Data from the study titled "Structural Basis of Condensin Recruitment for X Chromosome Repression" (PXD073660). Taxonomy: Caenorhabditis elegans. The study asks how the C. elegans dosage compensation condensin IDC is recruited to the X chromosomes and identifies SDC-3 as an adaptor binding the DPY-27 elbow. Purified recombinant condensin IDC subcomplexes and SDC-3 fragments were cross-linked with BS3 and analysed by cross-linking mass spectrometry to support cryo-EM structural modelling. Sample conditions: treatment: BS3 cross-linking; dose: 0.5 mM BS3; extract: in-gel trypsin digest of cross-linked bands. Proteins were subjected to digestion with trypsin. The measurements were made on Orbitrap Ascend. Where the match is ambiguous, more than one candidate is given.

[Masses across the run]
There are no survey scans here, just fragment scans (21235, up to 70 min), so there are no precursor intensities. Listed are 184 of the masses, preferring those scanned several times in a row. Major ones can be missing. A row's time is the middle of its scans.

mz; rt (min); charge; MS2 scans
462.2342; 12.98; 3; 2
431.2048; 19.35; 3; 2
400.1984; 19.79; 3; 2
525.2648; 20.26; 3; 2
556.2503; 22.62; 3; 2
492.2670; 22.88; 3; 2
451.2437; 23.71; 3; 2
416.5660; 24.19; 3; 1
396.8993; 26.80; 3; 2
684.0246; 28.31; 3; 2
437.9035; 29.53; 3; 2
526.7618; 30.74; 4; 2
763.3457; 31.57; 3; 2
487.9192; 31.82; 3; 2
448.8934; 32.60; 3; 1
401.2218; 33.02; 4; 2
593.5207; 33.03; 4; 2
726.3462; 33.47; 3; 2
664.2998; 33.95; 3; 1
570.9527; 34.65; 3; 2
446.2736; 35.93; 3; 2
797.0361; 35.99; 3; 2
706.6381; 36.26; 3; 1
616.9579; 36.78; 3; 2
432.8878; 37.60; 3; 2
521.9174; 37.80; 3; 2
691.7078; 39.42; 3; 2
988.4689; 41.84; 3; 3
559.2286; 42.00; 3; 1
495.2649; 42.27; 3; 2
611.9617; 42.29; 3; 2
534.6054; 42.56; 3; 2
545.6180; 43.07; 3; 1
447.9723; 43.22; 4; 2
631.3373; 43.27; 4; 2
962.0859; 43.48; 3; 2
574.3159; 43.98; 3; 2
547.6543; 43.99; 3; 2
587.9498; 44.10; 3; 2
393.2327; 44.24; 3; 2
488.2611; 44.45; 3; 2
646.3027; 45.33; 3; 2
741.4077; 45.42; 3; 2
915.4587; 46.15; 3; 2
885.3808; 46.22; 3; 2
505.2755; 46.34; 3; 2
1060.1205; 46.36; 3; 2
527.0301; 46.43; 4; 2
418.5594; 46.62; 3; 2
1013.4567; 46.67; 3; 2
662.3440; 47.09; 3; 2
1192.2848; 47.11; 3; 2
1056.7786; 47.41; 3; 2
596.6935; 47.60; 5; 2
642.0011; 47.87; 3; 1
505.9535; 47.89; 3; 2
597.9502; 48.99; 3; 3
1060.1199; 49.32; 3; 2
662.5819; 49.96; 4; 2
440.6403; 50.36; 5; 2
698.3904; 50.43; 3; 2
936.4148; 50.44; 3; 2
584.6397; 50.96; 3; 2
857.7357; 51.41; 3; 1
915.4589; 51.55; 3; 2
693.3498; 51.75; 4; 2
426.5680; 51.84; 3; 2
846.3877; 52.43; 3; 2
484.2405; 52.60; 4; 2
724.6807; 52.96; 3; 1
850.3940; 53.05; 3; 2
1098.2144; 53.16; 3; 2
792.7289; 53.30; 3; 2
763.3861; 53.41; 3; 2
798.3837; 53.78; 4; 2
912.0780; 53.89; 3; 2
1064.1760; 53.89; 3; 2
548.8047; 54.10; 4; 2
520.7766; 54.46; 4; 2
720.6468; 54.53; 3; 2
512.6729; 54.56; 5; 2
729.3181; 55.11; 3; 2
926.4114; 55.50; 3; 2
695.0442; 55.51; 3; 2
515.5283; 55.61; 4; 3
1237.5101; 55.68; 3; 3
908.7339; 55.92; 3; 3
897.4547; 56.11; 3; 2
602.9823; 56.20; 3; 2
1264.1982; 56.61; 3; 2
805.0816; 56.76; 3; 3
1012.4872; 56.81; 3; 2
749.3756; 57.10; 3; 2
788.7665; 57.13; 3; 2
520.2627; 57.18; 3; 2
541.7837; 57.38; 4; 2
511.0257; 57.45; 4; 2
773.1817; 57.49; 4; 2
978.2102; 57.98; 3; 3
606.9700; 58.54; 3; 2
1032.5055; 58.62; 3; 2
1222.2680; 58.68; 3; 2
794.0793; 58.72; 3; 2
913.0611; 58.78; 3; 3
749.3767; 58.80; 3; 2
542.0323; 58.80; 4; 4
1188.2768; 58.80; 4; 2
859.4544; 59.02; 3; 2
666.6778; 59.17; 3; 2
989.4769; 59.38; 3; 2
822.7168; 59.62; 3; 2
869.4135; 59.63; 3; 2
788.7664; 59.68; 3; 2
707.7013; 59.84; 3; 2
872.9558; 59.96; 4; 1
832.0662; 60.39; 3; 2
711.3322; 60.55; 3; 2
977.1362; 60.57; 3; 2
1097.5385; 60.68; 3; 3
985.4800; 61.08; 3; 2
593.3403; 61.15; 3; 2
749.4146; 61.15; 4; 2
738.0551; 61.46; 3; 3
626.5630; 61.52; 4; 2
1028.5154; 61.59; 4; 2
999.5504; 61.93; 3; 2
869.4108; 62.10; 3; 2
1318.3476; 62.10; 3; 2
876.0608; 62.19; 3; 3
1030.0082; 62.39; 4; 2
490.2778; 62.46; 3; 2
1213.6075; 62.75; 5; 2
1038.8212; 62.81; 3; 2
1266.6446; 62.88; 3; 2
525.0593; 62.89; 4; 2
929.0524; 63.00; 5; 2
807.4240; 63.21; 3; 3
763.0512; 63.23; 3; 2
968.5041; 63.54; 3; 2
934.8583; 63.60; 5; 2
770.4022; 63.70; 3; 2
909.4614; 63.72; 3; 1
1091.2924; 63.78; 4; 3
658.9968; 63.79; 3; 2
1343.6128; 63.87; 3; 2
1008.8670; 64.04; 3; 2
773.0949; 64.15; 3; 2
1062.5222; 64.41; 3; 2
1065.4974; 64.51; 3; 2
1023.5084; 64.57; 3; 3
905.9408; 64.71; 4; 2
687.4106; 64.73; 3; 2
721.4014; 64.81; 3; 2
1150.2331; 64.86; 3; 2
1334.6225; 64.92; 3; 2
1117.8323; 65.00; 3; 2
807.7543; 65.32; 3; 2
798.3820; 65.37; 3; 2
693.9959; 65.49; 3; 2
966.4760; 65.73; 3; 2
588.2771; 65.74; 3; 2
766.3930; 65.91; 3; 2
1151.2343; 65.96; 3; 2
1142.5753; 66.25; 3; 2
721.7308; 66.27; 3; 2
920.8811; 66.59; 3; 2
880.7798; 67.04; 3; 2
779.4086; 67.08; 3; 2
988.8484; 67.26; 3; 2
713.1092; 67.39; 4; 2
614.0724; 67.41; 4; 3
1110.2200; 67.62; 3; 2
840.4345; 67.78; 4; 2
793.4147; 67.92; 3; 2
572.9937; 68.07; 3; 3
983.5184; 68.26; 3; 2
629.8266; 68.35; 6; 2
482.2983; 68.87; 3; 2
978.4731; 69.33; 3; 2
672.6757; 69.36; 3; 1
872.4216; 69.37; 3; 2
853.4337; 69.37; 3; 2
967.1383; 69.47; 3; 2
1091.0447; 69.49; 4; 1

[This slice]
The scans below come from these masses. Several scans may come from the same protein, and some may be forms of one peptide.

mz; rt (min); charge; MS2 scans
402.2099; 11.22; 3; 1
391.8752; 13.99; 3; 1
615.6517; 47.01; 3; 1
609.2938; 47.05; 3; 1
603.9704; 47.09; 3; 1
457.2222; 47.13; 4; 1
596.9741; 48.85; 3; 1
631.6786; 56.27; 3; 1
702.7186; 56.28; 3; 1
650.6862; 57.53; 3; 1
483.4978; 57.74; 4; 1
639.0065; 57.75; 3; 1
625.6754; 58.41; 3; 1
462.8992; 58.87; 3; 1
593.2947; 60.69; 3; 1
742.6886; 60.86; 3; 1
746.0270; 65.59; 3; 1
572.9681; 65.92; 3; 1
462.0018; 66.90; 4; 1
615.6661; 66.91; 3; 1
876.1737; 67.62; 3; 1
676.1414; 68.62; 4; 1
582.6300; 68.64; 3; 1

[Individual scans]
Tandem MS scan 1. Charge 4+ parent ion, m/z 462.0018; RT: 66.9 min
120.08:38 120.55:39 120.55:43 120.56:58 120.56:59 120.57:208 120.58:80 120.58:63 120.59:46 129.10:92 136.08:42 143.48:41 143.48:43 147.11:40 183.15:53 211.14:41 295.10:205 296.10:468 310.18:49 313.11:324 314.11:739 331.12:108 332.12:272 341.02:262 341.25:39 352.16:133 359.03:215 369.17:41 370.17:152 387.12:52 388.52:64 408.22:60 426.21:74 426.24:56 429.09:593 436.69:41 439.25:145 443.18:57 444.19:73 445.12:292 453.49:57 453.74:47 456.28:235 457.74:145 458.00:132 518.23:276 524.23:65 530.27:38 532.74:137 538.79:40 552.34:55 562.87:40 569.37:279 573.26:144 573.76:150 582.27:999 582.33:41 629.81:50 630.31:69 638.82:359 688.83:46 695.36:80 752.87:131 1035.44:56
Peak assignments: 147.11: y(1) +K, 310.18: y(2) +Y, 532.74: y(8) 2+, 582.27: y(9) 2+ +V, 638.82: y(10) 2+ +I, 695.36: y(11) 2+ +L, 752.87: y(12) 2+ +D, 341.25: b(3) +KVI, 456.28: b(4) +D, 569.37: b(5) +L, 538.79: b(9) 2+, 129.10: y(1)-H2O, 524.23: y(8)-NH3 2+, 573.26: y(9)-H2O 2+, 573.76: y(9)-NH3 2+, 629.81: y(10)-H2O 2+, 630.31: y(10)-NH3 2+, 211.14: b(2)-NH3, 439.25: b(4)-NH3, 552.34: b(5)-NH3, 530.27: b(9)-NH3 2+, 457.74: p-NH3 4+, 120.08: imm(F), 136.08: imm(Y), 458.00: p-NH3 4+ isotope
Possible sequences:
- KVIDLIVQELAQFYK plus a calcium ion in place of two protons (+37.947 Da), site not determined | fairly high, 90%

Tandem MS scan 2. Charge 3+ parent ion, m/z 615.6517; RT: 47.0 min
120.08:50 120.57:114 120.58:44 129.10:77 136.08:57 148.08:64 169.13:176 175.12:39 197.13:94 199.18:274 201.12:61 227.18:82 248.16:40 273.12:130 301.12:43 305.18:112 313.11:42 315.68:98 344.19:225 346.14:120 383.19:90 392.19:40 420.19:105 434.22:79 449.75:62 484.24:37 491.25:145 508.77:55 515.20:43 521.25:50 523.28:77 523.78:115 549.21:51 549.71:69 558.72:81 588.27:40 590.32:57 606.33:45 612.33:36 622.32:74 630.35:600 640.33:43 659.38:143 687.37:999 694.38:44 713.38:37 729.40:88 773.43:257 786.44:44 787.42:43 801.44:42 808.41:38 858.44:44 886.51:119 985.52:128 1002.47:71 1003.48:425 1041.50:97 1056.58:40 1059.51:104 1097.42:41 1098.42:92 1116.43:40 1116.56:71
Peak assignments: 248.16: y(2) +TK, 434.22: y(3) +E[+57.0215], 491.25: y(4) +G, 590.32: y(5) +V, 687.37: y(6) +P, 344.19: y(6) 2+, 786.44: y(7) +V, 1116.56: y(10) +ENS, 713.38: y(13) 2+ +PVI, 273.12: b(3) +SGQ, 420.19: b(4) +F, 729.40: b(7) +PVI, 858.44: b(8) +E, 1059.51: b(10) +NS, 129.10: y(1)-H2O, 1041.50: b(10)-H2O, 392.19: a(4), 640.33: int(PVIENS), 120.08: imm(F)
Possible sequences:
- SGQFPVIENSVPVGE[+57.0215]TK | medium, 65%
- SGQFPVIENSVPVGETK[+57.0215] | very low, 5%

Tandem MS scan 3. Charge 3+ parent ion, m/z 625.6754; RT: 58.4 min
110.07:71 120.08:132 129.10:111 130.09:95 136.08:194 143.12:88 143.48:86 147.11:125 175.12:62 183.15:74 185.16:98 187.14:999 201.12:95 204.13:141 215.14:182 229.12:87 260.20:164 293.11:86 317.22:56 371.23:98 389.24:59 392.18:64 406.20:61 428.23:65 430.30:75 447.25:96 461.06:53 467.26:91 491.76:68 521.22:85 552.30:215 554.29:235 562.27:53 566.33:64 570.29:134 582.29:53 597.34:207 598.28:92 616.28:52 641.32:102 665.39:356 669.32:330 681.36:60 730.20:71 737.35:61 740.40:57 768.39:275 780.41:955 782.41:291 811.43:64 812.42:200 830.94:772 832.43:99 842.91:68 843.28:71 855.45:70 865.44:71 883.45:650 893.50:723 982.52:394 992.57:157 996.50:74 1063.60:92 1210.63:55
Peak assignments: 147.11: y(1) +K, 260.20: y(2) +L, 389.24: y(3) +E, 552.30: y(4) +Y, 665.39: y(5) +L, 780.41: y(6) +D, 893.50: y(7) +I, 447.25: y(7) 2+, 992.57: y(8) +V, 1063.60: y(9) +A, 830.94: y(15) 2+, 215.14: b(2) +TI, 812.42: b(8), 883.45: b(9) +A, 982.52: b(10) +V, 491.76: b(10) 2+, 1210.63: b(12) +ID, 129.10: y(1)-H2O, 130.09: y(1)-NH3, 371.23: y(3)-H2O, 865.44: b(9)-H2O, 187.14: a(2), 855.45: a(9), 201.12: int(ID-CO), 229.12: int(ID), 293.11: int(YE), 392.18: int(DLY), 406.20: int(LYE), 521.22: int(DLYE), 136.08: imm(Y)
Possible sequences:
- TIS[-18.0106]DKDGIAVIDLYELK | very low, 35%
- TISDKD[-18.0106]GIAVIDLYELK | very low, 25%
- TISD[-18.0106]KDGIAVIDLYELK | very low, 25%

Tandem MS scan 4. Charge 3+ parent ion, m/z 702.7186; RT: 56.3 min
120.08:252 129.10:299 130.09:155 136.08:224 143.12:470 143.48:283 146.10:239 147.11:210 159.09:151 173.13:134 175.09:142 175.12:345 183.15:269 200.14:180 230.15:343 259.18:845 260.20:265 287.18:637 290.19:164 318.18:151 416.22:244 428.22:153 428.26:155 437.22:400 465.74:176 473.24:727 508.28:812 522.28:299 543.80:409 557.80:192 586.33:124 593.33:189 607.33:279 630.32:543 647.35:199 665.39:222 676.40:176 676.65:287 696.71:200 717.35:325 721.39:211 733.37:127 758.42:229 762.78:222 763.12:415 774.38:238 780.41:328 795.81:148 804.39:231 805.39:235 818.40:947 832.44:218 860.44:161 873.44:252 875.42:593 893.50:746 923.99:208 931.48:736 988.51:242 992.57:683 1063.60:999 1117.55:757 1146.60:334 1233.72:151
Peak assignments: 147.11: y(1) +K, 260.20: y(2) +L, 665.39: y(5) +LYE, 780.41: y(6) +D, 893.50: y(7) +I, 992.57: y(8) +V, 1063.60: y(9) +A, 1233.72: y(11) +GI, 428.26: b(3) +[+57.0215]-RTI, 630.32: b(5) +SD, 758.42: b(6) +K, 873.44: b(7) +D, 437.22: b(7) 2+, 465.74: b(8) 2+ +G, 522.28: b(9) 2+ +I, 557.80: b(10) 2+ +A, 607.33: b(11) 2+ +V, 721.39: b(13) 2+ +ID, 923.99: b(16) 2+ +LYE, 129.10: y(1)-H2O, 130.09: y(1)-NH3, 428.22: b(7)-H2O 2+, 696.71: p-H2O 3+, 136.08: imm(Y)
Possible sequences:
- [+57.0215]-RTISDKDGIAVIDLYELK | low, 55%
- RTISD[+57.0215]KDGIAVIDLYELK | very low, 5%

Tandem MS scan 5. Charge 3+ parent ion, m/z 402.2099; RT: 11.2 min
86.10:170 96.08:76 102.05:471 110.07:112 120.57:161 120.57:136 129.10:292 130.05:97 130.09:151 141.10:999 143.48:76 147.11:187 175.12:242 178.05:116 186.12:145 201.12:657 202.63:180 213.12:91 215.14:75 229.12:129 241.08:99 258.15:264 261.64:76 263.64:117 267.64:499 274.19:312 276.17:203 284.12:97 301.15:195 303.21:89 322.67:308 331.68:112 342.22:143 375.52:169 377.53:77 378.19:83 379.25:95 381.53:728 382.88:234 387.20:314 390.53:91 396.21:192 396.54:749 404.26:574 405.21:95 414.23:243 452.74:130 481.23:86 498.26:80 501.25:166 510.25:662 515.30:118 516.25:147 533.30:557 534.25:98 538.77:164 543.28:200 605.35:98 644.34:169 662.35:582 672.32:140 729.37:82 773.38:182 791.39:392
Peak assignments: 147.11: y(1) +K, 303.21: y(2) +R, 404.26: y(3) +T, 202.63: y(3) 2+, 533.30: y(4) +E, 662.35: y(5) +E, 331.68: y(5) 2+, 791.39: y(6) +E, 452.74: y(7) 2+ +L, 510.25: y(8) 2+ +D, 186.12: b(1) +[+57.0215]-K, 301.15: b(2) +D, 414.23: b(3) +L, 543.28: b(4) +E, 672.32: b(5) +E, 129.10: y(1)-H2O, 130.09: y(1)-NH3, 515.30: y(4)-H2O, 258.15: y(4)-H2O 2+, 644.34: y(5)-H2O, 322.67: y(5)-H2O 2+, 773.38: y(6)-H2O, 387.20: y(6)-H2O 2+, 501.25: y(8)-H2O 2+, 284.12: b(2)-NH3, 396.54: p-NH3 3+, 201.12: int(DL-CO), 229.12: int(DL), 86.10: imm(L/I), 102.05: imm(E)
Possible sequences:
- [+57.0215]-KDLEEETRK | low, 45%
- K[+57.0215]DLEEETRK | low, 40%

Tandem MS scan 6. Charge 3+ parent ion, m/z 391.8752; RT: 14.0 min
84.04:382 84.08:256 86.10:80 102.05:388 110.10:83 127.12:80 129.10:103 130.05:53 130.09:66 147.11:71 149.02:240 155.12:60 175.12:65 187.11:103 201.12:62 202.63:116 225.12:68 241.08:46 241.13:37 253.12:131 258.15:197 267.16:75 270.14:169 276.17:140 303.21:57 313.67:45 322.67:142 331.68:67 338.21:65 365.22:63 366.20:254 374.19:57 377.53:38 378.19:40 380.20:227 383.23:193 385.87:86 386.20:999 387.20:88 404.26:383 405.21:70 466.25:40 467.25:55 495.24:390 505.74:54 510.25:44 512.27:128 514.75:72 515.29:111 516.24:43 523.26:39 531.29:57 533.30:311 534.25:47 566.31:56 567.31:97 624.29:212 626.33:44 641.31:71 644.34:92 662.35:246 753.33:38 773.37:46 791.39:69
Peak assignments: 147.11: y(1) +K, 303.21: y(2) +R, 404.26: y(3) +T, 202.63: y(3) 2+, 533.30: y(4) +E, 267.16: y(4) 2+, 662.35: y(5) +E, 331.68: y(5) 2+, 791.39: y(6) +E, 510.25: y(8) 2+ +DL, 155.12: b(1) +[+26.0157]-K, 270.14: b(2) +D, 383.23: b(3) +L, 512.27: b(4) +E, 641.31: b(5) +E, 129.10: y(1)-H2O, 130.09: y(1)-NH3, 515.29: y(4)-H2O, 258.15: y(4)-H2O 2+, 644.34: y(5)-H2O, 322.67: y(5)-H2O 2+, 773.37: y(6)-H2O, 387.20: y(6)-H2O 2+, 253.12: b(2)-NH3, 365.22: b(3)-H2O, 366.20: b(3)-NH3, 495.24: b(4)-NH3, 624.29: b(5)-NH3, 753.33: b(6)-NH3, 505.74: b(8)-NH3 2+, 127.12: a(1), 385.87: p-H2O 3+, 386.20: p-NH3 3+, 516.24: int(EETR), 84.04: imm(E-H2O), 84.08: imm(K-NH3), 86.10: imm(L/I), 102.05: imm(E)
Possible sequences:
- [+26.0157]-KDLEEETRK | fairly high, 90%

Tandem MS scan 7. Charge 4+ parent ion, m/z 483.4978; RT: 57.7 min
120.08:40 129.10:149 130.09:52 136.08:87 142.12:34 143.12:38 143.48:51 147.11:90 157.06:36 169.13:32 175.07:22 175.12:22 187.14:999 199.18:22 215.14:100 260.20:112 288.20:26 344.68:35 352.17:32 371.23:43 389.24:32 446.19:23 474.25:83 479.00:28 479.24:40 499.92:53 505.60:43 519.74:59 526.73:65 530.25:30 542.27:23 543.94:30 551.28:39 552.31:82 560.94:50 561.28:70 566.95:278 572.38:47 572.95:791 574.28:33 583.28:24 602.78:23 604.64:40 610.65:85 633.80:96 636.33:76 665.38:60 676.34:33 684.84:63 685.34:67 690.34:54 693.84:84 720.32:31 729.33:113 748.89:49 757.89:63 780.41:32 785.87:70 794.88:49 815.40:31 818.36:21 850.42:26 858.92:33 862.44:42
Peak assignments: 147.11: y(1) +K, 260.20: y(2) +L, 389.24: y(3) +E, 552.31: y(4) +Y, 665.38: y(5) +L, 818.36: y(6) +D[+37.9469], 551.28: y(9) 2+ +AVI, 636.33: y(11) 2+ +GI, 693.84: y(12) 2+ +D, 757.89: y(13) 2+ +K, 505.60: y(13) 3+, 815.40: y(14) 2+ +D, 543.94: y(14) 3+, 858.92: y(15) 2+ +S, 572.95: y(15) 3+, 610.65: y(16) 3+ +I, 215.14: b(2) +TI, 633.80: b(12) 2+, 690.34: b(13) 2+ +L, 129.10: y(1)-H2O, 130.09: y(1)-NH3, 371.23: y(3)-H2O, 542.27: y(9)-H2O 2+, 684.84: y(12)-H2O 2+, 685.34: y(12)-NH3 2+, 748.89: y(13)-H2O 2+, 187.14: a(2), 479.00: p-H2O 4+, 479.24: p-NH3 4+, 446.19: int(SDKD), 136.08: imm(Y)
Possible sequences:
- TISDKDGIAVIDLYELK with a calcium ion in place of two protons (+37.947 Da) (unlocalised) | fairly high, 90%

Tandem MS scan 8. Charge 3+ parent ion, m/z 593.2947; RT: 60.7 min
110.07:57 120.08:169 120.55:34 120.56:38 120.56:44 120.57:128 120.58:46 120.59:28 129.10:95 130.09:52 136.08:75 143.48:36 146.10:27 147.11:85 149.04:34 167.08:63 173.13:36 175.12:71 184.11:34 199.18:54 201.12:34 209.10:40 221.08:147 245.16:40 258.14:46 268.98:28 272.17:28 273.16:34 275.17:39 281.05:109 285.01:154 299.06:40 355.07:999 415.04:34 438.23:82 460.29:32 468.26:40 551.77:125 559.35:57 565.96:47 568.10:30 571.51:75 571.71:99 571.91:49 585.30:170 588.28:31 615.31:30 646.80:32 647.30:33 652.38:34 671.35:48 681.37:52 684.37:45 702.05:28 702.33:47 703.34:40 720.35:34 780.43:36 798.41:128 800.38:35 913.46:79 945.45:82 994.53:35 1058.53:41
Peak assignments: 147.11: y(1) +K, 275.17: y(2) +Q, 438.23: y(3) +Y, 585.30: y(4) +F, 684.37: y(5) +V, 798.41: y(6) +N, 945.45: y(7) +M[+15.9949], 1058.53: y(8) +L, 646.80: y(10) 2+ +SM[+15.9949], 703.34: y(11) 2+ +I, 720.35: b(6), 129.10: y(1)-H2O, 130.09: y(1)-NH3, 258.14: y(2)-NH3, 994.53: y(8)-CH4SO, 468.26: b(4)-H2O, 702.33: b(6)-H2O, 120.08: imm(F), 136.08: imm(Y), 647.30: y(10) 2+ isotope
Possible sequences:
- QMLISM[+15.9949]LM[+15.9949]NVFYQK | high, 98%

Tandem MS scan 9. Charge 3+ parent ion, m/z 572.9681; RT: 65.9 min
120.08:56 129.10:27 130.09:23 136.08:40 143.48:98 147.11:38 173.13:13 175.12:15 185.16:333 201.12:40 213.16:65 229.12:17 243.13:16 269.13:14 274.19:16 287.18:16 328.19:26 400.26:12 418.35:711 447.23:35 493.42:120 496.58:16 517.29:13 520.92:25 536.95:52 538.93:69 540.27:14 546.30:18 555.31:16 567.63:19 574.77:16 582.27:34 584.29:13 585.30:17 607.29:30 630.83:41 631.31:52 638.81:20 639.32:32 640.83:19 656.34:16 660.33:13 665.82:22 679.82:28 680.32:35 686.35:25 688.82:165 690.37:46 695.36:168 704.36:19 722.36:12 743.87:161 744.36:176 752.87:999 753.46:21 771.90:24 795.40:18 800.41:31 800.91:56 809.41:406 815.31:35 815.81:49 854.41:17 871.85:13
Relative to scan 1, the neutral mass is about 128.10 Da lighter. Recurring here: scan 1's y(1), y(9) 2+, y(10) 2+, y(11) 2+ and y(12) 2+. Moved by the same mass: scan 1's b(3) to 213.16 (b(2) here), b(4) to 328.19 (b(3) here).
Peak assignments: 147.11: y(1) +K, 585.30: y(4) +QFY, 656.34: y(5) +A, 582.27: y(9) 2+, 638.81: y(10) 2+ +I, 695.36: y(11) 2+ +L, 752.87: y(12) 2+ +D, 809.41: y(13) 2+ +I, 213.16: b(2) +VI, 328.19: b(3) +D, 129.10: y(1)-H2O, 130.09: y(1)-NH3, 639.32: y(5)-NH3, 686.35: y(11)-H2O 2+, 743.87: y(12)-H2O 2+, 744.36: y(12)-NH3 2+, 800.41: y(13)-H2O 2+, 800.91: y(13)-NH3 2+, 185.16: a(2), 201.12: int(ID-CO), 229.12: int(ID), 120.08: imm(F), 136.08: imm(Y)
Possible sequences:
- VIDLIVQELAQFYK plus a calcium ion in place of two protons (+37.947 Da), site not determined | fairly high, 90%

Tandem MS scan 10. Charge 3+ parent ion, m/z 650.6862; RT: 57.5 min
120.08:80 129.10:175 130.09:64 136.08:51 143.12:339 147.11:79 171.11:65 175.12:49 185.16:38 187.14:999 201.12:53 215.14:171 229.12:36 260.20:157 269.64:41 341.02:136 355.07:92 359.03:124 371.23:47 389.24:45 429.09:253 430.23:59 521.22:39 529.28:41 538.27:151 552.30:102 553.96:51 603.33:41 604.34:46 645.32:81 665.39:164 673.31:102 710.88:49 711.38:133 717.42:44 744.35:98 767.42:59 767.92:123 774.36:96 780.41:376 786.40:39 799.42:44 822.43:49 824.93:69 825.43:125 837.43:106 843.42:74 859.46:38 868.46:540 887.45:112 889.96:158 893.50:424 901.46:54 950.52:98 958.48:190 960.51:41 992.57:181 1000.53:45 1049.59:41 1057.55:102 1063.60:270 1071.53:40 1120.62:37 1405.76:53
Against scan 7, this peptide measures about 19.07 Da heavier. Shared peaks include that scan's b(2), y(1), y(2), y(3), y(4) and y(5). Shifted by that mass, divided by the ion's charge: scan 7's y(13) 2+ to 767.42, y(15) 2+ to 868.46.
Peak assignments: 147.11: y(1) +K, 260.20: y(2) +L, 389.24: y(3) +E, 552.30: y(4) +Y, 665.39: y(5) +L, 780.41: y(6) +D, 893.50: y(7) +I, 992.57: y(8) +V, 1063.60: y(9) +A, 1405.76: y(12) +D[+57.0215]GI, 767.42: y(13) 2+ +K, 868.46: y(15) 2+ +SD, 215.14: b(2) +TI, 774.36: b(7), 887.45: b(8) +I, 958.48: b(9) +A, 1057.55: b(10) +V, 529.28: b(10) 2+, 129.10: y(1)-H2O, 130.09: y(1)-NH3, 371.23: y(3)-H2O, 859.46: y(15)-H2O 2+, 187.14: a(2), 143.12: int(GI-CO), 171.11: int(GI), 201.12: int(IS), 229.12: int(ID), 521.22: int(DLYE), 136.08: imm(Y)
Possible sequences:
- TISDKD[+57.0215]GIAVIDLYELK | low, 55%
- TISDK[+57.0215]DGIAVIDLYELK | very low, 15%

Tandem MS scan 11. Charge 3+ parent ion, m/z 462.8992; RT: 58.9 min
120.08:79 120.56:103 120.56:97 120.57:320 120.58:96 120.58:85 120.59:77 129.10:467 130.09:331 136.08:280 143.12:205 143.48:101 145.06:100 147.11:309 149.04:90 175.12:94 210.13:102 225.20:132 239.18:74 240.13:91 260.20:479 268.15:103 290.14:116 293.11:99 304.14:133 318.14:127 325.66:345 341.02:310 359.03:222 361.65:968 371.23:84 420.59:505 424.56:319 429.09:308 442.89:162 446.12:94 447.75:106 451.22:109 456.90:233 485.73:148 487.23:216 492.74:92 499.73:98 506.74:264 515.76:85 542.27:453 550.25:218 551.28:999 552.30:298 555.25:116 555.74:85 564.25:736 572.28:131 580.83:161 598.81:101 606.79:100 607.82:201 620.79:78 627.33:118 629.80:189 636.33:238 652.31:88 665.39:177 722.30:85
Compared with scan 7, the neutral mass is about 544.29 Da lighter. Recurring here: that scan's y(1), y(2), y(4), y(5), y(9) 2+ and y(11) 2+.
Peak assignments: 147.11: y(1) +K, 260.20: y(2) +L, 552.30: y(4) +YE, 665.39: y(5) +L, 515.76: y(8) 2+ +VID[+37.9469], 551.28: y(9) 2+ +A, 607.82: y(10) 2+ +I, 636.33: y(11) 2+ +G, 424.56: y(11) 3+, 722.30: b(7), 129.10: y(1)-H2O, 130.09: y(1)-NH3, 371.23: y(3)-H2O, 542.27: y(9)-H2O 2+, 598.81: y(10)-H2O 2+, 627.33: y(11)-H2O 2+, 145.06: a(2), 456.90: p-H2O 3+, 136.08: imm(Y)
Possible sequences:
- DGIAVIDLYELK, carrying a calcium ion in place of two protons (+37.947 Da) at an undetermined site | fairly high, 90%

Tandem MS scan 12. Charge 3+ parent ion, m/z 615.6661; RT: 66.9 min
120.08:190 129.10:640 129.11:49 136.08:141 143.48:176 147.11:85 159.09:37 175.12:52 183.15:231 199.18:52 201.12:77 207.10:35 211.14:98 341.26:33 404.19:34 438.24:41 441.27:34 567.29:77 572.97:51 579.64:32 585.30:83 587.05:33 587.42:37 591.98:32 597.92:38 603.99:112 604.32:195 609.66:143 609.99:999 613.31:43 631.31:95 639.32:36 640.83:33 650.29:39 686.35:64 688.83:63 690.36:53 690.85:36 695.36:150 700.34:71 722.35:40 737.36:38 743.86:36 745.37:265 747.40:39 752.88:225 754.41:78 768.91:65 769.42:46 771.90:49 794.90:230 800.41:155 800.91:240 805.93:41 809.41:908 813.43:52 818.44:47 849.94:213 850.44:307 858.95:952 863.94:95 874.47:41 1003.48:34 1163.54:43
Same neutral mass as scan 1, at another charge and at about the same time. Shared peaks include that scan's b(3), y(1), y(11) 2+ and y(12) 2+.
Peak assignments: 147.11: y(1) +K, 585.30: y(4) +QFY, 769.42: y(6) +LA, 1163.54: y(9) +VQE[+37.9469], 695.36: y(11) 2+ +LI, 752.88: y(12) 2+ +D, 809.41: y(13) 2+ +I, 858.95: y(14) 2+ +V, 572.97: y(14) 3+, 341.26: b(3) +KVI, 849.94: b(14) 2+, 129.10: y(1)-H2O, 567.29: y(4)-H2O, 639.32: y(5)-NH3, 743.86: y(12)-H2O 2+, 800.41: y(13)-H2O 2+, 800.91: y(13)-NH3 2+, 850.44: y(14)-NH3 2+, 211.14: b(2)-NH3, 609.66: p-H2O 3+, 609.99: p-NH3 3+, 441.27: int(VIDL), 120.08: imm(F), 136.08: imm(Y)
Possible sequences:
- KVIDLIVQELAQFYK, carrying a calcium ion in place of two protons (+37.947 Da) at an undetermined site | fairly high, 90%

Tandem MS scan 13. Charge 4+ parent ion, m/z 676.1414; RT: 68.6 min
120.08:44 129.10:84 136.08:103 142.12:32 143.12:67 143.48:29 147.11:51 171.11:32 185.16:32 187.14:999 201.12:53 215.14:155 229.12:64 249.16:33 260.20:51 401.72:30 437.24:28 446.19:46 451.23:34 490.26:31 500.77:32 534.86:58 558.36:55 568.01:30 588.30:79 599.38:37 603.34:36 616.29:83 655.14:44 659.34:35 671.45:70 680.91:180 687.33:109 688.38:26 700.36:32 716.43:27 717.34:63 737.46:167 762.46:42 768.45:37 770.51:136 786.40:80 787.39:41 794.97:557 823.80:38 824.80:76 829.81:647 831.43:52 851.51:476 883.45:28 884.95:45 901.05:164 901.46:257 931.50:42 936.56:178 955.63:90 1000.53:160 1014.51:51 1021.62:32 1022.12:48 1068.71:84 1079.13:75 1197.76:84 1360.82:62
Relative to scan 7, this peptide measures about 770.57 Da heavier. Recurring here: that scan's b(2), y(1) and y(2). Shifted by that mass, divided by the ion's charge: that scan's y(9) 2+ to 936.56 (y(16) 2+ here), y(11) 2+ to 1021.62 (y(18) 2+ here), y(12) 2+ to 1079.13 (y(19) 2+ here), y(13) 3+ to 762.46 (y(20) 3+ here), y(15) 3+ to 829.81 (y(22) 3+ here).
Peak assignments: 147.11: y(1) +K, 260.20: y(2) +L, 187.14: y(3) 2+ +L, 558.36: y(5) +NA, 671.45: y(6) +L, 770.51: y(7) +V, 955.63: y(8) +K[+57.0215], 1068.71: y(9) +L, 534.86: y(9) 2+, 1197.76: y(10) +E, 599.38: y(10) 2+, 1360.82: y(11) +Y, 680.91: y(11) 2+, 737.46: y(12) 2+ +L, 794.97: y(13) 2+ +D, 851.51: y(14) 2+ +I, 568.01: y(14) 3+, 901.05: y(15) 2+ +V, 936.56: y(16) 2+ +A, 1021.62: y(18) 2+ +GI, 1079.13: y(19) 2+ +D, 762.46: y(20) 3+ +K, 829.81: y(22) 3+ +SD, 215.14: b(2) +TI, 717.34: b(7), 901.46: b(9) +IA, 451.23: b(9) 2+, 1000.53: b(10) +V, 500.77: b(10) 2+, 129.10: y(1)-H2O, 883.45: b(9)-H2O, 143.12: int(GI-CO), 171.11: int(GI), 201.12: int(IS), 229.12: int(ID), 446.19: int(SDKD), 136.08: imm(Y), 1022.12: y(18) 2+ isotope
Possible sequences:
- TISDKDGIAVIDLYELK[+57.0215]VLNALLK | fairly high, 90%

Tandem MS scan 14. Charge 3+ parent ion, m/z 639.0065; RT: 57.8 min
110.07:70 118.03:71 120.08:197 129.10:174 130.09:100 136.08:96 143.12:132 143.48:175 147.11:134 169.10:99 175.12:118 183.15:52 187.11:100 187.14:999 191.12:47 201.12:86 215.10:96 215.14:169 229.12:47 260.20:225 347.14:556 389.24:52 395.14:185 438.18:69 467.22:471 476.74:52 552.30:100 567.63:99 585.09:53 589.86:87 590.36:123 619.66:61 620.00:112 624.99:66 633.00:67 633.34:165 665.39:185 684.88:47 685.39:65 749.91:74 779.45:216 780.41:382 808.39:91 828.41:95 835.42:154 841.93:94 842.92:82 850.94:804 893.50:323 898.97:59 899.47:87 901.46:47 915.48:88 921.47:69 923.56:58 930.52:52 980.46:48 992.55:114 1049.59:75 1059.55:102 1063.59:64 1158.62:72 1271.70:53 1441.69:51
Against scan 7, the neutral mass is about 15.96 Da lighter. Shared peaks include scan 7's b(2), y(1), y(2), y(3), y(4) and y(5). Shifted by that mass, divided by the ion's charge: that scan's y(13) 2+ to 749.91, y(15) 2+ to 850.94, y(15) 3+ to 567.63.
Peak assignments: 147.11: y(1) +K, 260.20: y(2) +L, 389.24: y(3) +E, 552.30: y(4) +Y, 665.39: y(5) +L, 780.41: y(6) +D, 893.50: y(7) +I, 1063.59: y(9) +AV, 749.91: y(13) 2+, 850.94: y(15) 2+ +SD, 567.63: y(15) 3+, 215.14: b(2) +TI, 828.41: b(15) 2+, 129.10: y(1)-H2O, 130.09: y(1)-NH3, 841.93: y(15)-H2O 2+, 898.97: y(16)-NH3 2+, 187.14: a(2), 633.00: p-H2O 3+, 201.12: int(IS), 229.12: int(ID), 136.08: imm(Y), 899.47: y(16)-NH3 2+ isotope
Possible sequences:
- TISDKDGIAVIDLYELK, carrying a sodium ion in place of a proton (+21.982 Da) at an undetermined site | fairly high, 90%

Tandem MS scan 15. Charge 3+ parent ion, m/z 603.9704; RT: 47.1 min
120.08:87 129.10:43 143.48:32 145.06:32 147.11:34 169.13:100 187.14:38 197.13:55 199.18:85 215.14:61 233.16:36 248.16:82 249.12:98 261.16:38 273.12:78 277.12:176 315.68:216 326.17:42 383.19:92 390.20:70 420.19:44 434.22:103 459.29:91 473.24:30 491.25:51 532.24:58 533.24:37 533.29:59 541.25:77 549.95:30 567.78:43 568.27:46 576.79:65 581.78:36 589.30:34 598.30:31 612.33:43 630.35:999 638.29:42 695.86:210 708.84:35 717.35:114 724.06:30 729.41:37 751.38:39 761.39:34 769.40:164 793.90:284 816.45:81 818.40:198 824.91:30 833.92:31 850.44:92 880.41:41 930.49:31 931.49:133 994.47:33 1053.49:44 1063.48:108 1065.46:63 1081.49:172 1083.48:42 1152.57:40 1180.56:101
Peak assignments: none
Possible sequences: unknown

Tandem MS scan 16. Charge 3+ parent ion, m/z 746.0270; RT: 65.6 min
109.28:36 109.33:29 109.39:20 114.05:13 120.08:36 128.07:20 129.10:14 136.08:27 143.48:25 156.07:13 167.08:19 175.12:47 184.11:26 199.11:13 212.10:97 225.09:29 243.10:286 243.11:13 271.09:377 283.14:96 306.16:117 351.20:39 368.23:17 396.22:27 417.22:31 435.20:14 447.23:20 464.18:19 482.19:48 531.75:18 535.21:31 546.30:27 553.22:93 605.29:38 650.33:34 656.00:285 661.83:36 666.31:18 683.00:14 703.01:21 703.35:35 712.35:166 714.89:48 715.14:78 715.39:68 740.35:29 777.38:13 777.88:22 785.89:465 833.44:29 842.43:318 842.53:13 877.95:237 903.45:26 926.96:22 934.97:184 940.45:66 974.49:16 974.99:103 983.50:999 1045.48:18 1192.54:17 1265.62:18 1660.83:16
Peak assignments: 175.12: y(1) +R, 306.16: y(2) +M, 435.20: y(3) +E, 833.44: y(6) +RIE, 417.22: y(6) 2+, 531.75: y(8) 2+ +ND, 605.29: y(9) 2+ +F, 661.83: y(10) 2+ +L, 712.35: y(11) 2+ +T, 785.89: y(12) 2+ +F, 842.43: y(13) 2+ +L, 877.95: y(14) 2+ +A, 934.97: y(15) 2+ +N, 983.50: y(16) 2+ +P, 656.00: y(16) 3+, 156.07: b(1) +[+26.0157]-E, 271.09: b(2) +D, 482.19: b(4) +PN, 553.22: b(5) +A, 666.31: b(6) +L, 1045.48: y(8)-NH3, 1192.54: y(9)-NH3, 703.35: y(11)-H2O 2+, 777.38: y(12)-NH3 2+, 974.49: y(16)-H2O 2+, 974.99: y(16)-NH3 2+, 464.18: b(4)-H2O, 535.21: b(5)-H2O, 128.07: a(1), 243.10: a(2), 740.35: p-NH3 3+, 184.11: int(PN-CO), 212.10: int(PN), 283.14: int(PNA), 396.22: int(PNAL), 120.08: imm(F), 777.88: y(12)-NH3 2+ isotope
Possible sequences:
- [+26.0157]-EDPNALFTLFNDRIEEMR | fairly high, 90%

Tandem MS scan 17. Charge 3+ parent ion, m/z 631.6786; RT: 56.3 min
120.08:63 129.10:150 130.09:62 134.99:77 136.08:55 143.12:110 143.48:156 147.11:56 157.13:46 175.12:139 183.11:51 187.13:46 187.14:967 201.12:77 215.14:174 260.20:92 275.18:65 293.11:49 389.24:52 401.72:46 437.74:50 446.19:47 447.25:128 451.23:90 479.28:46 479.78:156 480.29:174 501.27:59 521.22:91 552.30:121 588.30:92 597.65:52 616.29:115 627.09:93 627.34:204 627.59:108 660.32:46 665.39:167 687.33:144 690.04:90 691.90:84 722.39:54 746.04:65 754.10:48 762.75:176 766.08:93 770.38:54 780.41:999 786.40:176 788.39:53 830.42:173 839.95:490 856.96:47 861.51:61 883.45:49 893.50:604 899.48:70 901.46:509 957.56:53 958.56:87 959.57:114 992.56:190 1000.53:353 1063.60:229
Relative to scan 14, the neutral mass is about 21.98 Da lighter. Recurring here: that scan's y(1), y(2), y(3), y(4), y(5), y(6), y(7) and y(9). Shifted by that mass, divided by the ion's charge: that scan's y(15) 2+ to 839.95.
Peak assignments: 147.11: y(1) +K, 260.20: y(2) +L, 389.24: y(3) +E, 552.30: y(4) +Y, 665.39: y(5) +L, 780.41: y(6) +D, 893.50: y(7) +I, 447.25: y(7) 2+, 992.56: y(8) +V, 1063.60: y(9) +A, 839.95: y(15) 2+, 215.14: b(2) +TI, 660.32: b(6), 830.42: b(8) +GI, 901.46: b(9) +A, 451.23: b(9) 2+, 1000.53: b(10) +V, 129.10: y(1)-H2O, 130.09: y(1)-NH3, 883.45: b(9)-H2O, 187.14: a(2), 183.11: int(IS-H2O), 201.12: int(IS), 293.11: int(YE), 446.19: int(SDKD), 521.22: int(DLYE), 136.08: imm(Y)
Possible sequences:
- TISDKDGIAVIDLYELK | high, 99%

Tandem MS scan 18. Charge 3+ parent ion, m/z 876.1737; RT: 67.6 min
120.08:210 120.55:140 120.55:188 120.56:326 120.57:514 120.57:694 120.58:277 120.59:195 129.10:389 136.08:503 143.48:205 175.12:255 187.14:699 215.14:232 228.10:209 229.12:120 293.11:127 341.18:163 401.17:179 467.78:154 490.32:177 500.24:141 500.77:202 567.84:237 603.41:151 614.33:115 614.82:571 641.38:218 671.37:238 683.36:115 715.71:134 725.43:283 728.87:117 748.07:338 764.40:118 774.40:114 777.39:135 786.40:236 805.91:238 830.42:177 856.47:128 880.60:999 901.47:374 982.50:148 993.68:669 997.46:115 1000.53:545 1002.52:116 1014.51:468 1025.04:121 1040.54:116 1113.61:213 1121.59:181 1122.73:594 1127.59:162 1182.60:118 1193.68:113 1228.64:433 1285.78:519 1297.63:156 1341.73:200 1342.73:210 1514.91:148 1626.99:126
Peak assignments: none
Possible sequences: no reliable match

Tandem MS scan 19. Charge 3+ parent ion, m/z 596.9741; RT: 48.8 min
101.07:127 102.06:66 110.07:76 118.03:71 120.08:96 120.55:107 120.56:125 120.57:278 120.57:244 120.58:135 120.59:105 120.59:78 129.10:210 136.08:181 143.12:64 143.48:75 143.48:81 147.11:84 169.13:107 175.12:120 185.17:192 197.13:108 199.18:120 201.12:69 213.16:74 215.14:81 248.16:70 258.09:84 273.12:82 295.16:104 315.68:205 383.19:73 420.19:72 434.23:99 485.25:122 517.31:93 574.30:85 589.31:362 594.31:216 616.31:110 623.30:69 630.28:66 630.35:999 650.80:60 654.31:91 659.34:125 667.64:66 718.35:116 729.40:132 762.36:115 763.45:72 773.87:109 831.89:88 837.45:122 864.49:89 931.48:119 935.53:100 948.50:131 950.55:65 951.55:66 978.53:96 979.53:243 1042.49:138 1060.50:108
Peak assignments: 147.11: y(1) +K, 248.16: y(2) +T, 434.23: y(4) +GE, 630.35: y(6) +PV, 315.68: y(6) 2+, 931.48: y(9) +N[+0.9840]SV, 273.12: b(3) +SGQ, 420.19: b(4) +F, 616.31: b(6) +PV, 1060.50: b(10), 129.10: y(1)-H2O, 1042.49: b(10)-H2O, 383.19: int(PVGE), 101.07: imm(Q), 102.06: imm(E), 120.08: imm(F)
Possible sequences:
- SGQFPVIEN[+0.9840]SVPVGETK | fairly high, 95%

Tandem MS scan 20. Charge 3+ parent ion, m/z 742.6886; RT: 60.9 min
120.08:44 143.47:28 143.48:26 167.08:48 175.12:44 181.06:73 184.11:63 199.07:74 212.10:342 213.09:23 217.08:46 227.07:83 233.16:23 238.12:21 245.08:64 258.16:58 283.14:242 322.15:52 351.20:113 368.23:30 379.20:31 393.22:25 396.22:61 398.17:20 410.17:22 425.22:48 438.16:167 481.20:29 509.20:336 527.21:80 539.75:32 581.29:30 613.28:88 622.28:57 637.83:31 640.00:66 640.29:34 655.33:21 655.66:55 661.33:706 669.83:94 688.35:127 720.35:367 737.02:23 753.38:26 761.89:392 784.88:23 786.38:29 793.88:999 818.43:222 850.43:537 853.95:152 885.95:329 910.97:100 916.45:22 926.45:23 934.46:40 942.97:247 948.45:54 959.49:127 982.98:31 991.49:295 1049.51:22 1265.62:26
Peak assignments: 175.12: y(1) +R, 322.15: y(2) +M[+15.9949], 425.22: y(6) 2+, 539.75: y(8) 2+ +ND, 613.28: y(9) 2+ +F, 669.83: y(10) 2+ +L, 720.35: y(11) 2+ +T, 793.88: y(12) 2+ +F, 850.43: y(13) 2+ +L, 885.95: y(14) 2+ +A, 942.97: y(15) 2+ +N, 991.49: y(16) 2+ +P, 661.33: y(16) 3+, 245.08: b(2) +ED, 527.21: b(5) +PNA, 640.29: b(6) +L, 258.16: y(2)-CH4SO, 393.22: y(6)-CH4SO 2+, 581.29: y(9)-CH4SO 2+, 637.83: y(10)-CH4SO 2+, 688.35: y(11)-CH4SO 2+, 761.89: y(12)-CH4SO 2+, 784.88: y(12)-H2O 2+, 818.43: y(13)-CH4SO 2+, 853.95: y(14)-CH4SO 2+, 910.97: y(15)-CH4SO 2+, 934.46: y(15)-NH3 2+, 959.49: y(16)-CH4SO 2+, 982.98: y(16)-NH3 2+, 227.07: b(2)-H2O, 438.16: b(4)-H2O, 509.20: b(5)-H2O, 622.28: b(6)-H2O, 217.08: a(2), 737.02: p-NH3 3+, 184.11: int(PN-CO), 212.10: int(PN), 213.09: int(DP), 283.14: int(PNA), 396.22: int(PNAL), 398.17: int(DPNA), 120.08: imm(F)
Possible sequences:
- EDPNALFTLFNDRIEEM[+15.9949]R | high, 99%

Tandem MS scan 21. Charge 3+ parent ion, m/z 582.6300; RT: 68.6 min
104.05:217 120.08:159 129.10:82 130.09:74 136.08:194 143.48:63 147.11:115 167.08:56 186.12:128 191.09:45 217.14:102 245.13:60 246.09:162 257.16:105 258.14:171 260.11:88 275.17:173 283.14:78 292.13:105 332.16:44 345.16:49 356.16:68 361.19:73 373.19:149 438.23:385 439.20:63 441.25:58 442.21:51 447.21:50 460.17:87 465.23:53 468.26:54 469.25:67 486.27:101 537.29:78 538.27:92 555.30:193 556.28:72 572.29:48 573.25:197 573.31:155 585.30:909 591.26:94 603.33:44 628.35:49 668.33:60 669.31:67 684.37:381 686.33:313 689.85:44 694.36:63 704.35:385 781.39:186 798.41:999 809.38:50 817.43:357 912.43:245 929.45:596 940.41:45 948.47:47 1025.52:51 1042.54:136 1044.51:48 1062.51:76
Against scan 8, the neutral mass is about 31.99 Da lighter. Shared peaks include scan 8's y(1), y(2), y(3), y(4), y(5) and y(6).
Peak assignments: 147.11: y(1) +K, 275.17: y(2) +Q, 438.23: y(3) +Y, 585.30: y(4) +F, 684.37: y(5) +V, 798.41: y(6) +N, 929.45: y(7) +M, 465.23: y(7) 2+, 1042.54: y(8) +L, 260.11: b(2) +QM, 373.19: b(3) +L, 486.27: b(4) +I, 573.31: b(5) +S, 704.35: b(6) +M, 817.43: b(7) +L, 948.47: b(8) +M, 1062.51: b(9) +N, 129.10: y(1)-H2O, 130.09: y(1)-NH3, 257.16: y(2)-H2O, 258.14: y(2)-NH3, 781.39: y(6)-NH3, 912.43: y(7)-NH3, 1025.52: y(8)-NH3, 356.16: b(3)-NH3, 468.26: b(4)-H2O, 469.25: b(4)-NH3, 555.30: b(5)-H2O, 556.28: b(5)-NH3, 686.33: b(6)-H2O, 1044.51: b(9)-H2O, 217.14: int(ML-CO), 245.13: int(ML), 246.09: int(MN), 292.13: int(YQ), 332.16: int(ISM), 345.16: int(MNV), 361.19: int(NVF), 439.20: int(FYQ), 538.27: int(VFYQ), 104.05: imm(M), 120.08: imm(F), 136.08: imm(Y)
Possible sequences:
- QMLISMLMNVFYQK | high, 99%

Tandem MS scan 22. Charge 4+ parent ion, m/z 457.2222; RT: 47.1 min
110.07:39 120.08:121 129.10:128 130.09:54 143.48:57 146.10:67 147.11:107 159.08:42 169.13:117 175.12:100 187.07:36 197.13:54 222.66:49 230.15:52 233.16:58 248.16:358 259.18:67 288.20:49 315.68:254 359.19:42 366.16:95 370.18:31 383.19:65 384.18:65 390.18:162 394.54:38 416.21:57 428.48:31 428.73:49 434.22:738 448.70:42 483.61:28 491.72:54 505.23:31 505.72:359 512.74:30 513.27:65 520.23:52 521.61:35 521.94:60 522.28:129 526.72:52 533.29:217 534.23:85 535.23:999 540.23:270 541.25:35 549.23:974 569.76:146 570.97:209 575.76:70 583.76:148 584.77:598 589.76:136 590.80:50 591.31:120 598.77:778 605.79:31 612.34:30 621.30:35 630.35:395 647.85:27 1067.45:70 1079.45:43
Peak assignments: 147.11: y(1) +K, 248.16: y(2) +T, 434.22: y(4) +GE, 533.29: y(5) +V, 630.35: y(6) +P, 315.68: y(6) 2+, 605.79: y(11) 2+, 129.10: y(1)-H2O, 130.09: y(1)-NH3, 230.15: y(2)-H2O, 359.19: y(3)-H2O, 416.21: y(4)-H2O, 612.34: y(6)-H2O, 1079.45: b(10)-H2O, 383.19: int(PVGE), 120.08: imm(F)
Possible sequences:
- SGQFPVIENSVPVGETK + a calcium ion in place of two protons (+37.947 Da) (site open) | low, 40%

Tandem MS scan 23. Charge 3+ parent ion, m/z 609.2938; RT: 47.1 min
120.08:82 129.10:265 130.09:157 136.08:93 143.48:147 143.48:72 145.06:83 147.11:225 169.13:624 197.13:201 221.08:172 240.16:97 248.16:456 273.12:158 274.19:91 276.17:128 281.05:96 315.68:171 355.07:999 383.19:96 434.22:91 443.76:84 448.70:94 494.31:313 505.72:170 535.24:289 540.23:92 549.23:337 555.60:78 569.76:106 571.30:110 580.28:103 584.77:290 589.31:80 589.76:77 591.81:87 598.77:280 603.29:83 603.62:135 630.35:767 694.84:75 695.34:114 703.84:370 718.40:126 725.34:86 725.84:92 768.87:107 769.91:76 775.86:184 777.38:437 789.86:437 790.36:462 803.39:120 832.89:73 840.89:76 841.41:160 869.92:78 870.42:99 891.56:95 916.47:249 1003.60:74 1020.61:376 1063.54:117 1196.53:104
Relative to scan 19, the neutral mass is about 36.96 Da heavier. Shared peaks include that scan's b(3), y(1), y(2), y(4), y(6) and y(6) 2+.
Peak assignments: 147.11: y(1) +K, 248.16: y(2) +T, 434.22: y(4) +GE, 630.35: y(6) +PV, 315.68: y(6) 2+, 703.84: y(13) 2+, 777.38: y(14) 2+ +F, 841.41: y(15) 2+ +Q, 869.92: y(16) 2+ +G, 580.28: y(16) 3+, 145.06: b(2) +SG, 273.12: b(3) +Q, 1196.53: b(11), 129.10: y(1)-H2O, 130.09: y(1)-NH3, 694.84: y(13)-H2O 2+, 832.89: y(15)-NH3 2+, 603.29: p-H2O 3+, 603.62: p-NH3 3+, 383.19: int(PVGE), 120.08: imm(F), 695.34: y(13)-H2O 2+ isotope, 870.42: y(16) 2+ isotope
Possible sequences:
- SGQFPVIENSVPVGETK with a calcium ion in place of two protons (+37.947 Da); the site is not settled | fairly high, 90%

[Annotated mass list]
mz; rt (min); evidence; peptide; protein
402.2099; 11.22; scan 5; [+57.0215]-KDLEEETRK (site uncertain); capg-1
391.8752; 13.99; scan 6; [+26.0157]-KDLEEETRK; capg-1
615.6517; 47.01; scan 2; SGQFPVIENSVPVGE[+57.0215]TK (uncertain); capg-1, if the peptide is right
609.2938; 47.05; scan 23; SGQFPVIENSVPVGETK + a calcium ion in place of two protons (+37.947 Da) (site open); capg-1
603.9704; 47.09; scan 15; unassigned; -
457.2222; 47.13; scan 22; SGQFPVIENSVPVGETK plus a calcium ion in place of two protons (+37.947 Da), site not determined (only a guess); capg-1, if the peptide is right
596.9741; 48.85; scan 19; SGQFPVIEN[+0.9840]SVPVGETK; capg-1
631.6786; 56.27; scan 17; TISDKDGIAVIDLYELK; capg-1
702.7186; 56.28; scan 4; [+57.0215]-RTISDKDGIAVIDLYELK (uncertain); capg-1, if the peptide is right
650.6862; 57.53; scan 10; TISDKD[+57.0215]GIAVIDLYELK (uncertain); capg-1, if the peptide is right
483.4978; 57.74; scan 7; TISDKDGIAVIDLYELK, carrying a calcium ion in place of two protons (+37.947 Da) at an undetermined site; capg-1
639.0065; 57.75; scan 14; TISDKDGIAVIDLYELK with a sodium ion in place of a proton (+21.982 Da) (unlocalised); capg-1
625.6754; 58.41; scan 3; TIS[-18.0106]DKDGIAVIDLYELK (site uncertain); capg-1
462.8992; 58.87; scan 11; DGIAVIDLYELK, carrying a calcium ion in place of two protons (+37.947 Da) at an undetermined site; capg-1
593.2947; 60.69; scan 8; QMLISM[+15.9949]LM[+15.9949]NVFYQK; capg-1
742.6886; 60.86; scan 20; EDPNALFTLFNDRIEEM[+15.9949]R; capg-1
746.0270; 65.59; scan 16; [+26.0157]-EDPNALFTLFNDRIEEMR; capg-1
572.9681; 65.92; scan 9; VIDLIVQELAQFYK + a calcium ion in place of two protons (+37.947 Da) (site open); capg-1
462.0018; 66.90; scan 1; KVIDLIVQELAQFYK, carrying a calcium ion in place of two protons (+37.947 Da) at an undetermined site; capg-1
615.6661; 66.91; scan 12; KVIDLIVQELAQFYK plus a calcium ion in place of two protons (+37.947 Da), site not determined; capg-1
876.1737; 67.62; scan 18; unassigned; -
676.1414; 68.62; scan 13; TISDKDGIAVIDLYELK[+57.0215]VLNALLK; capg-1
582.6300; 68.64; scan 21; QMLISMLMNVFYQK; capg-1

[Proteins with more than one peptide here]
- Scans 1, 3, 5, 6, 7, 8, 9, 11, 12, 13, 14, 16, 17, 19, 20, 21 and 23: 9 peptides of Condensin complex subunit capg-1 (capg-1, G5EFJ4). These scans cover residues 597-643, 648-664, 667-675 and 680-703 of its 1153 residues. Scans 2, 4, 10 and 22 may belong here too.